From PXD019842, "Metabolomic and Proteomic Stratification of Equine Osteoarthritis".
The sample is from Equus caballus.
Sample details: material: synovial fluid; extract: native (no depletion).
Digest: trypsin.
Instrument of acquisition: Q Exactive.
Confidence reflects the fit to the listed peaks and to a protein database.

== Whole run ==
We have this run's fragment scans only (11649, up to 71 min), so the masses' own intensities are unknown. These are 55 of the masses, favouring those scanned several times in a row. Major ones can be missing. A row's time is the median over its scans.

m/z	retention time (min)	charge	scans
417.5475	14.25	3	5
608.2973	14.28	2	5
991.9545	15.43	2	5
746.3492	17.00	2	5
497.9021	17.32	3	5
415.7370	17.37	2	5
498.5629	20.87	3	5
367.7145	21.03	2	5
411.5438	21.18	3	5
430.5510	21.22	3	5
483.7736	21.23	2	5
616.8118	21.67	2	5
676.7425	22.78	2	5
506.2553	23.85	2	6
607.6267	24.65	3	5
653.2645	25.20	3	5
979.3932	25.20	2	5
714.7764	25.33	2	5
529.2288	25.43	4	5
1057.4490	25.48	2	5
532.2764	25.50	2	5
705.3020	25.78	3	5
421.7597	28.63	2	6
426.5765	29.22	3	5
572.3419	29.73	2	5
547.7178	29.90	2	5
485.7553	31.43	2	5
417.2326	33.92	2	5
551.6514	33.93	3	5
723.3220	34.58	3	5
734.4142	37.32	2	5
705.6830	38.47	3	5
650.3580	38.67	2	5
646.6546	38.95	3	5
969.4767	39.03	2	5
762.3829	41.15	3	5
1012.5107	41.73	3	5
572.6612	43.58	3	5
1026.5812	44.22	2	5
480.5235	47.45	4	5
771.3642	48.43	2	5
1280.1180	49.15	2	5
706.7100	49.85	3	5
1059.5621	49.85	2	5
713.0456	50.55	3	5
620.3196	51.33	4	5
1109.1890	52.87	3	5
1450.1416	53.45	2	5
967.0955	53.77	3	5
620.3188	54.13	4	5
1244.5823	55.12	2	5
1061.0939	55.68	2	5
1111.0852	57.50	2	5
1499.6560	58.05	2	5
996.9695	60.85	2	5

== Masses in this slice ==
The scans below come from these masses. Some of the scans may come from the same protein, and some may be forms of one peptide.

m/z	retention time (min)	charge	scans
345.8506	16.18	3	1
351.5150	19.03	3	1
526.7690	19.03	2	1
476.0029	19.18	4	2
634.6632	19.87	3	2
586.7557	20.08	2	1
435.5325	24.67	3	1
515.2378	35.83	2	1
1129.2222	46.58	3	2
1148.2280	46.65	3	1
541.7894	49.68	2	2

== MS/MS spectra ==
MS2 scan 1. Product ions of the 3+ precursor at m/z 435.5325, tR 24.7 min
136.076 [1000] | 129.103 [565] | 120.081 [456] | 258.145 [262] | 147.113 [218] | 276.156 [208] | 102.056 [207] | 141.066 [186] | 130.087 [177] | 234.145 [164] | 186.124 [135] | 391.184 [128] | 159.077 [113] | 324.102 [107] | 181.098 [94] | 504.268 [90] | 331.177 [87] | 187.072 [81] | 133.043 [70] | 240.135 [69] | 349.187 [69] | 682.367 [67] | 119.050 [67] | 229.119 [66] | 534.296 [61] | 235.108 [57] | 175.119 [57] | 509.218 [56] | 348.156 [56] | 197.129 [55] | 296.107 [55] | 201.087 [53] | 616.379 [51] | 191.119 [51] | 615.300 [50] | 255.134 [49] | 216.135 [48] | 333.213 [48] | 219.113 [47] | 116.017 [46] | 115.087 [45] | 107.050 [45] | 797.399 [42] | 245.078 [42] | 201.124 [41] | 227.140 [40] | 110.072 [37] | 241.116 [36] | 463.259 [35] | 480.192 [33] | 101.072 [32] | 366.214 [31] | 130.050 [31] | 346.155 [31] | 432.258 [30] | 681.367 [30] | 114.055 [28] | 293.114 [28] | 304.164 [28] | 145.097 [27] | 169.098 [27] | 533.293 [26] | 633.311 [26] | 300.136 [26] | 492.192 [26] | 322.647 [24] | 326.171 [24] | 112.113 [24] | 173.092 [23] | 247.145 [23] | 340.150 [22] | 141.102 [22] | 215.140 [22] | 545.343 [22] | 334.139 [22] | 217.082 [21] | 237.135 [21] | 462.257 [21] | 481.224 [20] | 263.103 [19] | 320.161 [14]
Peak annotations:
136.076  immonium Y
129.103  y1-H2O
258.145  y2-H2O
147.113  y1
276.156  y2
102.056  immonium E
130.087  y1-NH3
186.124  b2
391.184  y3
504.268  y4
331.177  b3-H2O
133.043  immonium C(cam)
349.187  b3
509.218  b4
615.300  y5-H2O
169.098  b2-NH3
633.311  y5
492.192  b4-NH3
481.224  a4
Peptide matches:
  GKYC[+57.0215]YELDEK - 0.99
Protein: Vitronectin (VTN, F6V881)

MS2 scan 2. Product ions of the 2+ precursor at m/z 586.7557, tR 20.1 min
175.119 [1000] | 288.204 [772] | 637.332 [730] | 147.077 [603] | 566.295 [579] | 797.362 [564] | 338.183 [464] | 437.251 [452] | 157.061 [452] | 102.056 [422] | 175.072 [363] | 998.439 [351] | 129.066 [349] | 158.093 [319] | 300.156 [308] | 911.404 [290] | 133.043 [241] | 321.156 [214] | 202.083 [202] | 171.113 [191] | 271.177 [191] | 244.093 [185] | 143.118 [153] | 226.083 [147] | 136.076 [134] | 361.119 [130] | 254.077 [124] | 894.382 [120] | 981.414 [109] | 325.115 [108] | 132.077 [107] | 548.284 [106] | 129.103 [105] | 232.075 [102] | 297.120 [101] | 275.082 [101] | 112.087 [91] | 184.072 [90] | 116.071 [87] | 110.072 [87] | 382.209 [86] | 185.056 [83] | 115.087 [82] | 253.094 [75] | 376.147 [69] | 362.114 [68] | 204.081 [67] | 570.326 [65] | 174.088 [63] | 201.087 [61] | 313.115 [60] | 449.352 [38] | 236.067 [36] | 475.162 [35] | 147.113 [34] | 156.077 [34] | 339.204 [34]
Peak annotations:
175.119  y1
637.332  y5
147.077  a2
566.295  y4
797.362  y6
338.183  y2
437.251  y3
157.061  b2-H2O
102.056  immonium E
175.072  b2
998.439  y8
158.093  y1-NH3
300.156  int AEV
911.404  y7
133.043  immonium C(cam)
321.156  y2-NH3
202.083  int SN
244.093  b3-H2O
136.076  immonium Y
361.119  int C[+57.0215]AE
894.382  y7-NH3
981.414  y8-NH3
548.284  y4-H2O
232.075  int C[+57.0215]A
275.082  int NC[+57.0215]
112.087  immonium R-NH3
184.072  int SN-H2O
376.147  b4
362.114  int SNC[+57.0215]
204.081  int C[+57.0215]A-CO
174.088  int SN-CO
201.087  int AE
475.162  int NC[+57.0215]AE
Peptide matches:
  SSSNC[+57.0215]AEVYR - 0.99
Protein: a variant or close relative of Fibrinogen C-terminal domain-containing protein (A0A3Q2HCW6)

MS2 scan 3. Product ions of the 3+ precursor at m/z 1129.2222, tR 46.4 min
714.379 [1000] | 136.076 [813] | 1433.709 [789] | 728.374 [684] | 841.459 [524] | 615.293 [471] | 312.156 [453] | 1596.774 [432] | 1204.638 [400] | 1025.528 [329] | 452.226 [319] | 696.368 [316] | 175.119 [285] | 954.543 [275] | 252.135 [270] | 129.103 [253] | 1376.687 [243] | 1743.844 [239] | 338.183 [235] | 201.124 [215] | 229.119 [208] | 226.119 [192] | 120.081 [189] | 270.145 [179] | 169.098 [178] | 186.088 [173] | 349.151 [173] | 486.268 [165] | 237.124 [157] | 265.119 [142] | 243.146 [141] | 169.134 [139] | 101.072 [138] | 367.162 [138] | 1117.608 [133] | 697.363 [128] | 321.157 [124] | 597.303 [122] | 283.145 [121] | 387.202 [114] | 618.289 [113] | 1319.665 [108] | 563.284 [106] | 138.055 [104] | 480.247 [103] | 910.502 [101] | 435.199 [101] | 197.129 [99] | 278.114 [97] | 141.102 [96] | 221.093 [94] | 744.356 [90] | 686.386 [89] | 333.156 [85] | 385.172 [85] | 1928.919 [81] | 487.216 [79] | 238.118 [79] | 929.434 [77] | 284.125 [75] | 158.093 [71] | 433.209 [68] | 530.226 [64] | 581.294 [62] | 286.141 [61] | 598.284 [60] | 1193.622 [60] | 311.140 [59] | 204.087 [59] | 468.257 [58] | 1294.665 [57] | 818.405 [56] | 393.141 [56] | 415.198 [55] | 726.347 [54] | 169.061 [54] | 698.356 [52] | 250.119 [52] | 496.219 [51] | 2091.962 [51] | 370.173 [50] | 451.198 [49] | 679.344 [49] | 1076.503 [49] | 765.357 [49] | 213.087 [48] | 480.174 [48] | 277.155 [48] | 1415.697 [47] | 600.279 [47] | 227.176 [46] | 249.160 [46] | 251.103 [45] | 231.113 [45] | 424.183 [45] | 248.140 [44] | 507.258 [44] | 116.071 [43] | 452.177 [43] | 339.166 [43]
Peak annotations:
714.379  b7
136.076  immonium Y
1433.709  y12
728.374  y5
841.459  y6
615.293  y4
312.156  int PVD
1596.774  y13
1204.638  y9
1025.528  b10
452.226  y3
696.368  b7-H2O
175.119  y1
954.543  y7
252.135  int PAT-H2O
1376.687  y11
1743.844  y14
338.183  y2
201.124  a2
229.119  b2
120.081  immonium F
270.145  int PAT
169.098  int PA
186.088  int GQ
349.151  int YGQ
237.124  int TY-CO
265.119  int TY
243.146  int NK
169.134  int VP-CO
101.072  immonium Q
1117.608  y8
321.157  y2-NH3
283.145  int FY-CO
387.202  int GSNK
618.289  int PATYGQ
1319.665  y10
480.247  int PVDPA
910.502  b9
435.199  y3-NH3
197.129  int VP
278.114  int YN
141.102  int PA-CO
221.093  int YG
686.386  a7
333.156  int GQF
385.172  int DPAT
1928.919  y16
487.216  b5
284.125  int DPA
158.093  y1-NH3
433.209  int PATY
581.294  int PVDPAT
286.141  b3
598.284  b6-NH3
1193.622  b12
311.140  int FY
1294.665  b13
393.141  int YGGD
250.119  int YN-CO
496.219  int YGQF
213.087  int DP
277.155  int YI
1415.697  y12-H2O
227.176  int II
249.160  int YI-CO
251.103  int SY
Peptide matches:
  VEGSNKVPVDPATYGQFYGGDSYIILYNYR - 0.99
Protein: Gelsolin (GSN, Q28372)

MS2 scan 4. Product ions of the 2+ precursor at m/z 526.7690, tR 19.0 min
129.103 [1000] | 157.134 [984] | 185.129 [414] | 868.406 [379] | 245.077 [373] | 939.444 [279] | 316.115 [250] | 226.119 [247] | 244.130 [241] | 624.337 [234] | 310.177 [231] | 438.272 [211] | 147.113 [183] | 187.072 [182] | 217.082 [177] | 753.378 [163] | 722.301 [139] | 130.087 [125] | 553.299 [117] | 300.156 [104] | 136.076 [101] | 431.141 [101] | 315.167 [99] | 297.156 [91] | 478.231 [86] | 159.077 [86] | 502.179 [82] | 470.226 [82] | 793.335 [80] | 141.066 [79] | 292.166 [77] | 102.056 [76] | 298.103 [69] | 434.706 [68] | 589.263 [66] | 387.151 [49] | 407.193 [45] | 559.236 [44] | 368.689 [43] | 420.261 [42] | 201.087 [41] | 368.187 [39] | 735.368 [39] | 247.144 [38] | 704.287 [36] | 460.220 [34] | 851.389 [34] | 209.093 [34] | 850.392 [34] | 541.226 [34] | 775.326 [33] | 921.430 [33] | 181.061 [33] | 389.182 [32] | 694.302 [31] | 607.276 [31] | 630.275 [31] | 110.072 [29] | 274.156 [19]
Peak annotations:
129.103  y1-H2O
157.134  a2
185.129  b2
868.406  y7
245.077  int DE
939.444  y8
316.115  int ADE
244.130  int DK
624.337  y5
310.177  y2
438.272  y3
147.113  y1
187.072  int AD
217.082  int DE-CO
753.378  y6
130.087  y1-NH3
553.299  y4
300.156  b3
136.076  immonium Y
431.141  int DEAD
315.167  int ADK
478.231  int ADKY
159.077  int AD-CO
470.226  y8++
292.166  y2-H2O
102.056  immonium E
298.103  int ADE-H2O
434.706  y7++
387.151  int ADEA
407.193  int DKY
420.261  y3-H2O
201.087  int EA
368.187  y6-H2O++
735.368  y6-H2O
851.389  y7-H2O isotope
850.392  y7-H2O
921.430  y8-H2O
Peptide matches:
  LADEADKYK - 0.99
Protein: Fibrinogen C-terminal domain-containing protein (A0A3Q2HCW6)

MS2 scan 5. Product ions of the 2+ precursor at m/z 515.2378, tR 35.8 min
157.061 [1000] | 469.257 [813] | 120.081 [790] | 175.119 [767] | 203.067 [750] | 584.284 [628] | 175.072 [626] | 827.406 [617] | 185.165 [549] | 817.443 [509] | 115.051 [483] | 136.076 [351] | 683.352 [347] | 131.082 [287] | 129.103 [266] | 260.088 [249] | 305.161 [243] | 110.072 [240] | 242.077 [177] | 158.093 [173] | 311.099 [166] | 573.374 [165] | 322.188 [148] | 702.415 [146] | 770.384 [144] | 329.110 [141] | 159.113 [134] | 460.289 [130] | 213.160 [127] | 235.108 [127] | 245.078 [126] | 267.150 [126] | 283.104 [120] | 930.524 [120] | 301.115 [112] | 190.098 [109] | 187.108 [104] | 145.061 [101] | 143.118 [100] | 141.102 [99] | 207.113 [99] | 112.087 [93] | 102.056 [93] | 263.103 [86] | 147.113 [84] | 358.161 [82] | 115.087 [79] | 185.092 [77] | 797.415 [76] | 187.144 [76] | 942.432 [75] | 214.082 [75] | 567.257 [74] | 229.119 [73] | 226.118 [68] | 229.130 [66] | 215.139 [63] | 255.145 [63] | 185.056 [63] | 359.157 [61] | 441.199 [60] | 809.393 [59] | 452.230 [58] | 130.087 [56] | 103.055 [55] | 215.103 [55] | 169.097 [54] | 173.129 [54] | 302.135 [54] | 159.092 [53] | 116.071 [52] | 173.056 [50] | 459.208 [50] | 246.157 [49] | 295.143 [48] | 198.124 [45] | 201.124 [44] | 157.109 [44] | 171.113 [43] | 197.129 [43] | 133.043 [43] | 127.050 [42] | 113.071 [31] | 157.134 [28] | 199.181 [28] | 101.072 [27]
Peak annotations:
469.257  y3
120.081  immonium F
175.119  y1
203.067  b2
584.284  y4
175.072  a2
827.406  y7
683.352  y5
260.088  b3
305.161  y2-NH3
242.077  b3-H2O
158.093  y1-NH3
322.188  y2
770.384  y6
329.110  b4-H2O
159.113  int SV-CO
235.108  int DF-CO
267.150  int FF-CO
187.108  int SV
145.061  int GS
112.087  immonium R-NH3
263.103  int DF
942.432  y8
567.257  y4-NH3
185.056  b2-H2O
359.157  int DGSV
809.393  y7-H2O
452.230  y3-NH3
215.103  int VD
169.097  int SV-H2O
302.135  int SVD
173.056  int DG
295.143  int FF
157.109  y1-H2O
127.050  int GS-H2O
Peptide matches:
  SDGSVDFFR - 0.99
Protein: Fibrinogen C-terminal domain-containing protein (A0A3Q2HCW6)
Likely interfering peptide: VLDELTLAR (2+), giving b2 213.160, y2 246.157, y4 460.289, y5 573.374, y6 702.415, y7 817.443, y8 930.524

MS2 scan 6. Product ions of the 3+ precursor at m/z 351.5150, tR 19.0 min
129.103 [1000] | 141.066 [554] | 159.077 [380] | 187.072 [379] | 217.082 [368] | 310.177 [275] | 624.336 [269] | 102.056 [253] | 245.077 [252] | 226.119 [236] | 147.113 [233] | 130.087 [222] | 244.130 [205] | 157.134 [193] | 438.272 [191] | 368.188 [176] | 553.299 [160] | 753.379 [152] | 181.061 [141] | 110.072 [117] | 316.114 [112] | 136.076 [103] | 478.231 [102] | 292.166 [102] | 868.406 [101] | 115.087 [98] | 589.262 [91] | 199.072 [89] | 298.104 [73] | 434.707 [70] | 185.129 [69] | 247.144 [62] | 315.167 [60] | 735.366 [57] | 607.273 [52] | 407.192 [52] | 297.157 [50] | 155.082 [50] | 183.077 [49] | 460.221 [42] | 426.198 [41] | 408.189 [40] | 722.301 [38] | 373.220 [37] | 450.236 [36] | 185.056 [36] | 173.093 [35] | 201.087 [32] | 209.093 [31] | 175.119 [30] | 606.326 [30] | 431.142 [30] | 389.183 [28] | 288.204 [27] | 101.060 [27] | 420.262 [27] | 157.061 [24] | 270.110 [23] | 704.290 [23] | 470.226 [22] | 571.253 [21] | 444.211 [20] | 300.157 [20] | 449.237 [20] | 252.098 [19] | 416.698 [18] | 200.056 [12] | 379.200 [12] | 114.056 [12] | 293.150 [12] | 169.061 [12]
Same neutral mass as scan 4, at another charge and at about the same time. Shared peaks include scan 4's y2, y3, y4, y5, y6, y7, y7++ and y8++.
Peak annotations:
129.103  y1-H2O
310.177  y2
624.336  y5
102.056  immonium E
147.113  y1
130.087  y1-NH3
157.134  a2
438.272  y3
368.188  y6-H2O++
553.299  y4
753.379  y6
316.114  int ADE
136.076  immonium Y
478.231  int ADKY
292.166  y2-H2O
868.406  y7
298.104  int ADE-H2O
434.707  y7++
185.129  b2
315.167  int ADK
735.366  y6-H2O
407.192  int DKY
426.198  y7-NH3++
606.326  y5-H2O
431.142  int DEAD
420.262  y3-H2O
470.226  y8++
444.211  int EADK
300.157  b3
293.150  y2-NH3
Peptide matches:
  LADEADKYK - 0.99
Protein: Fibrinogen C-terminal domain-containing protein (A0A3Q2HCW6)

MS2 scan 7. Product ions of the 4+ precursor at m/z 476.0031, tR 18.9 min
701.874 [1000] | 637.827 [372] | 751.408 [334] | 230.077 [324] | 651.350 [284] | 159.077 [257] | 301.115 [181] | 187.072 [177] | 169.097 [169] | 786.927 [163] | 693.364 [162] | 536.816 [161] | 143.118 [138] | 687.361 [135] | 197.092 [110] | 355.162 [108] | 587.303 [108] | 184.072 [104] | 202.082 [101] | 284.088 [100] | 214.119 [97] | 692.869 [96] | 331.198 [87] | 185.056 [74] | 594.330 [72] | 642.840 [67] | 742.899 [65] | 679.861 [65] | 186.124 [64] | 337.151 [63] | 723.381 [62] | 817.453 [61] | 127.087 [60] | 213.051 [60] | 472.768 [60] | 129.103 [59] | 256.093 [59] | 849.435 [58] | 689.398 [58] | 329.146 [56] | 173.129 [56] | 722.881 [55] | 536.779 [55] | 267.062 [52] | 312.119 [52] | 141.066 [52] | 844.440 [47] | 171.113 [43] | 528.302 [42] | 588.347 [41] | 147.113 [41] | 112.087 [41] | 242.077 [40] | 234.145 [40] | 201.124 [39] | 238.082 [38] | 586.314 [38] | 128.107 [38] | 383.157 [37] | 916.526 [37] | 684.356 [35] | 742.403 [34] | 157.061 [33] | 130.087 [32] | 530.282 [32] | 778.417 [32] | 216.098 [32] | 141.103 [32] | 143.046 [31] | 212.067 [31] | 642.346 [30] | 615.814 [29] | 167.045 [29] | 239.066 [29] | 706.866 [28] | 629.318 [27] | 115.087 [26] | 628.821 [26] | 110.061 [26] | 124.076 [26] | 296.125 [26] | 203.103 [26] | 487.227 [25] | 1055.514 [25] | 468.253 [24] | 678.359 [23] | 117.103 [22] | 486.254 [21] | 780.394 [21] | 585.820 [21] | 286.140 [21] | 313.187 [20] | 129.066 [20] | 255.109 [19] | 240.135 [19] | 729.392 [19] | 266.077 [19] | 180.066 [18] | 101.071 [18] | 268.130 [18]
Peak annotations:
701.874  y12++
751.408  y13++
230.077  int ND
651.350  y11++
159.077  int DA-CO
301.115  int NDA
187.072  int DA
786.927  y14++
693.364  y12-NH3++
536.816  y9++
143.118  int AV-CO
197.092  b2-NH3
202.082  int ND-CO
214.119  b2
692.869  y12-H2O++
331.198  y3
594.330  y10++
642.840  y11-NH3++
742.899  y13-NH3++
186.124  a2
817.453  y7
129.103  y1-H2O
689.398  y6
329.146  b3
173.129  int VT-CO
312.119  b3-NH3
844.440  y15++
171.113  int AV
528.302  y9-NH3++
588.347  y5
147.113  y1
112.087  immonium R-NH3
234.145  y2
201.124  int VT
383.157  b4-NH3
916.526  y8
742.403  y13-H2O++
130.087  y1-NH3
778.417  y14-NH3++
216.098  int TN
642.346  y11-H2O++
203.103  int TT
487.227  int TNDR
468.253  y12+++
585.820  y10-NH3++
286.140  int DAV
313.187  y3-H2O
101.071  immonium Q
Peptide matches:
  VNDAVTNDRVQTTRPSK - 0.99
Protein: Immmunoglobulin lambda light chain variable region (IGL, A0A0A1E493)

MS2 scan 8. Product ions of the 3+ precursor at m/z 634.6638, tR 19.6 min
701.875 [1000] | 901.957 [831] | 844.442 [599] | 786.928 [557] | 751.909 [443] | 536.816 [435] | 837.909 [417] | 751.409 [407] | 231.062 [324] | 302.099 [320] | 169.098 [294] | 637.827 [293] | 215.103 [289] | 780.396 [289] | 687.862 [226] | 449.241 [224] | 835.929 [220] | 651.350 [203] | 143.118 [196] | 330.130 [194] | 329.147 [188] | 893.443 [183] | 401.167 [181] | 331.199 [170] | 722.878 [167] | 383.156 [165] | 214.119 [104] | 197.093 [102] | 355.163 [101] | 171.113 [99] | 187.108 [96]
Against scan 7, this peptide measures about 0.99 Da heavier. Shared peaks include scan 7's y3, y9++, y11++, y12++, y13++, y14++ and y15++. Shifted by that mass: scan 7's b2 to 215.103, b3 to 330.130.
Peak annotations:
701.875  y12++
901.957  y16++
844.442  y15++
786.928  y14++
751.909  y13++ isotope
536.816  y9++
751.409  y13++
231.062  int N[+0.9840]D
302.099  int N[+0.9840]DA
215.103  b2
835.929  y15-NH3++
651.350  y11++
143.118  int AV-CO
330.130  b3
893.443  y16-NH3++
401.167  b4
331.199  y3
383.156  b4-H2O
197.093  b2-H2O
171.113  int AV
187.108  a2
Peptide matches:
  VN[+0.9840]DAVTNDRVQTTRPSK - 0.99
Protein: Immmunoglobulin lambda light chain variable region (IGL, A0A0A1E493)

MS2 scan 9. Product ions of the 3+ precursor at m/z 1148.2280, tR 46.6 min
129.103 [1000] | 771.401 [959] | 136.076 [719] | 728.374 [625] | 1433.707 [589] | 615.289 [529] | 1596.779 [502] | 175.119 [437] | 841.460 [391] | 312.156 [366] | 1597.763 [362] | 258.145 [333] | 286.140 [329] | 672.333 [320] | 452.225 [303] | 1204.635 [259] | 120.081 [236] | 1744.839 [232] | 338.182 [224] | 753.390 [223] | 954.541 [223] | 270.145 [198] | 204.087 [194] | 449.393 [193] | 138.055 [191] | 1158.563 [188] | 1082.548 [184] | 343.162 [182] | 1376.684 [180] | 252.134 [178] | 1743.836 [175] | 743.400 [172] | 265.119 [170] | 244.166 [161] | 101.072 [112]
Relative to scan 3, this peptide measures about 57.02 Da heavier. The peaks in common include scan 3's y5, y6, y7, y9, y11, y12, y13 and y14. Moved by the same mass: that scan's b2 to 286.140, b3 to 343.162, b7 to 771.401, b10 to 1082.548.
Peak annotations:
129.103  a1
771.401  b7
136.076  immonium Y
728.374  y5
1433.707  y12
615.289  y4
1596.779  y13
175.119  y1
841.460  y6
312.156  int PVD
258.145  a2
286.140  b2
672.333  b6
452.225  y3
1204.635  y9
120.081  immonium F
1744.839  y14 isotope
338.182  y2
753.390  b7-H2O
954.541  y7
270.145  int PAT
1082.548  b10
343.162  b3
1376.684  y11
252.134  int PAT-H2O
1743.836  y14
743.400  a7
265.119  int TY
101.072  immonium Q
Peptide matches:
  [+57.0215]-VEGSNKVPVDPATYGQFYGGDSYIILYNYR - 0.60
  VE[+57.0215]GSNKVPVDPATYGQFYGGDSYIILYNYR - 0.10
  none of these - 0.30
Same sequence; the site is what is uncertain.
Protein: Gelsolin (GSN, Q28372), if the peptide is right

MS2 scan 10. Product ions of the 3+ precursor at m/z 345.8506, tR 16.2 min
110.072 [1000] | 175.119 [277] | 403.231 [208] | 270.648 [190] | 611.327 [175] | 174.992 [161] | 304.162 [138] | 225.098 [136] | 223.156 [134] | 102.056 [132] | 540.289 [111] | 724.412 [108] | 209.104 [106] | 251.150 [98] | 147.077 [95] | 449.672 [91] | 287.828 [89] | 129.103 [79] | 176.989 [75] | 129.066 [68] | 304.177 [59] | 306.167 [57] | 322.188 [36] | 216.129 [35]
Peak annotations:
110.072  immonium H
175.119  y1
403.231  y3
270.648  y4++
611.327  y5
304.162  y2
225.098  int SH
223.156  int HI-CO
102.056  immonium E
540.289  y4
724.412  y6
209.104  int AH
251.150  int HI
147.077  a2
287.828  y7+++
306.167  y5++
322.188  int HIA
Peptide matches:
  SSHIAHVER - 0.99
Protein: Gelsolin (GSN, Q28372)

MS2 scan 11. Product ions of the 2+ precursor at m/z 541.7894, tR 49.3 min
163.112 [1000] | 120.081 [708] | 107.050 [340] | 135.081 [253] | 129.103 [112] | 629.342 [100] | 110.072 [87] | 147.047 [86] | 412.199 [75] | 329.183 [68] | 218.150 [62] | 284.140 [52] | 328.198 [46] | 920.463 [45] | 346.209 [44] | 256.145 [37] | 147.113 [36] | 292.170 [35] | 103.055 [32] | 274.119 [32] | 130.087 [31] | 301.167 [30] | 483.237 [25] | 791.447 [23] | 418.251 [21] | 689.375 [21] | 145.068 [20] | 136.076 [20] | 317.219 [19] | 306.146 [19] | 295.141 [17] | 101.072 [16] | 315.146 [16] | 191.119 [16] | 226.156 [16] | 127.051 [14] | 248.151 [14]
Peak annotations: no assignments
Peptide matches: no peptide assigned

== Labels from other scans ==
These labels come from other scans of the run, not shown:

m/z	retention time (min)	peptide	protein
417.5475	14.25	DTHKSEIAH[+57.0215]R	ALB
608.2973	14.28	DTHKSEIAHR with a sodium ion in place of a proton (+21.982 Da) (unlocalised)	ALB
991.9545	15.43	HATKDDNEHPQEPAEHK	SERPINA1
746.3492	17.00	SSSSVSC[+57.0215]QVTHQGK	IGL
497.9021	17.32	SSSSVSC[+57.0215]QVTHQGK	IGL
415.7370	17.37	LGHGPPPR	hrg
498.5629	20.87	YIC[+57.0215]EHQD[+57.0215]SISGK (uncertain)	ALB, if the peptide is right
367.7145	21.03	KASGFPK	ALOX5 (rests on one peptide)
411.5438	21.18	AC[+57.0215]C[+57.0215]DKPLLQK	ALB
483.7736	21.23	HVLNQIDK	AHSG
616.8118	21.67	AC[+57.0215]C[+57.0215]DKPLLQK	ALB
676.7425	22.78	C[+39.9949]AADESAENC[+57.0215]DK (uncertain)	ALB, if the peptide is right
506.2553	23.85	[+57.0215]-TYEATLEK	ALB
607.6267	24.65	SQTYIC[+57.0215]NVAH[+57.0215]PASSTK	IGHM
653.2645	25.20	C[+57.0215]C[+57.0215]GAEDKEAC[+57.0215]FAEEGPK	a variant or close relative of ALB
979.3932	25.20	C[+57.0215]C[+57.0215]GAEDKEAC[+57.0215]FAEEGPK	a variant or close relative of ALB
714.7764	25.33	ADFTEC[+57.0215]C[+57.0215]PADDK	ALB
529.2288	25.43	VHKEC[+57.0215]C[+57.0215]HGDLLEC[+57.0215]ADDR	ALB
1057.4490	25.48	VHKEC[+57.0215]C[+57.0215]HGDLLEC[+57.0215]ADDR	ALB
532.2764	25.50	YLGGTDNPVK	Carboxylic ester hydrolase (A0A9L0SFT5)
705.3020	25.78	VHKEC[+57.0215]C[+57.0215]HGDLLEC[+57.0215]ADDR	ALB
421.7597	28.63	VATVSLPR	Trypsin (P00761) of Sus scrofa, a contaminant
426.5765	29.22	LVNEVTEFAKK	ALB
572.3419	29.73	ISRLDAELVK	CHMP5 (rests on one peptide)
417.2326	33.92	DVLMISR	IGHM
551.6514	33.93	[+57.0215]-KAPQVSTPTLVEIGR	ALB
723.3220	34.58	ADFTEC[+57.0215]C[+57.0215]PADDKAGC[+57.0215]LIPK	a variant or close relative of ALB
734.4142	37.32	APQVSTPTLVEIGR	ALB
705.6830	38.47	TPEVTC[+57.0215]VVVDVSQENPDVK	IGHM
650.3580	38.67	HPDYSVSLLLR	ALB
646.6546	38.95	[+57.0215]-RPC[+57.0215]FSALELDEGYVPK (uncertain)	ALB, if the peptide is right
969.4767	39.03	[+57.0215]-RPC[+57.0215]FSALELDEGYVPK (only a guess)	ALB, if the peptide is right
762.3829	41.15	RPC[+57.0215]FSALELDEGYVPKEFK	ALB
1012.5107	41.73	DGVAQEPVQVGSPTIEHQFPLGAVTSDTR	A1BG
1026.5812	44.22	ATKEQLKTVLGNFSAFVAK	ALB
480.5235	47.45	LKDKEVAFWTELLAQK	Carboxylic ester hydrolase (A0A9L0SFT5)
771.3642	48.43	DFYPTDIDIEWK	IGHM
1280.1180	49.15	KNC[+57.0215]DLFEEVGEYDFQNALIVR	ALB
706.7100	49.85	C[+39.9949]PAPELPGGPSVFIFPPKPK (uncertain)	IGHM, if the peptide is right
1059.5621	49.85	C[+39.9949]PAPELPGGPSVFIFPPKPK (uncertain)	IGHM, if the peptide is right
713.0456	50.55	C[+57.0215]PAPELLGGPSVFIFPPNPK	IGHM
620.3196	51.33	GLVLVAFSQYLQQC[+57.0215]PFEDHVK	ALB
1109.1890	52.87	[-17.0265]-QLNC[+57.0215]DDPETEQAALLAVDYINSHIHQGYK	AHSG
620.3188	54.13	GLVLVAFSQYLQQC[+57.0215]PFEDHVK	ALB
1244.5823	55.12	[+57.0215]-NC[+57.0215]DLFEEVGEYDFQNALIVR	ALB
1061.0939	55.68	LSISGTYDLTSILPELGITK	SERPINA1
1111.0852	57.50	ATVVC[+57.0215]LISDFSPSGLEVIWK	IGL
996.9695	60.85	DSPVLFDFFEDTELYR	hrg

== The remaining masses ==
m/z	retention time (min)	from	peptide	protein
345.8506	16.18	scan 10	SSHIAHVER	GSN
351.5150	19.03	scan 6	LADEADKYK	Fibrinogen C-terminal domain-containing protein (A0A3Q2HCW6)
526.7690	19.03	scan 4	LADEADKYK	Fibrinogen C-terminal domain-containing protein (A0A3Q2HCW6)
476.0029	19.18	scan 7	VNDAVTNDRVQTTRPSK	IGL
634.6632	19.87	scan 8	VN[+0.9840]DAVTNDRVQTTRPSK	IGL
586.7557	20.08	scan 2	SSSNC[+57.0215]AEVYR	a variant or close relative of Fibrinogen C-terminal domain-containing protein (A0A3Q2HCW6)
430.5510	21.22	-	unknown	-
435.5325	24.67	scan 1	GKYC[+57.0215]YELDEK	VTN
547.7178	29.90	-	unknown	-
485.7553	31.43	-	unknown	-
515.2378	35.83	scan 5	SDGSVDFFR	Fibrinogen C-terminal domain-containing protein (A0A3Q2HCW6)
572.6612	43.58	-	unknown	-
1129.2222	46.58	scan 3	VEGSNKVPVDPATYGQFYGGDSYIILYNYR	GSN
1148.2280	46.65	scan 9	[+57.0215]-VEGSNKVPVDPATYGQFYGGDSYIILYNYR (uncertain)	GSN, if the peptide is right
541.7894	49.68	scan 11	unknown	-
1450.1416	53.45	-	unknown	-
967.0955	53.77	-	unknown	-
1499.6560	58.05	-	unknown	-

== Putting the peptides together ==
- Scans 2, 4, 5 and 6: 3 peptides of Fibrinogen C-terminal domain-containing protein (A0A3Q2HCW6) or of its close relatives.
- Scans 3 and 10: 2 peptides of Gelsolin (GSN, Q28372). These scans cover residues 360-368 and 401-430 of its 731 residues. Scan 9 may belong here too.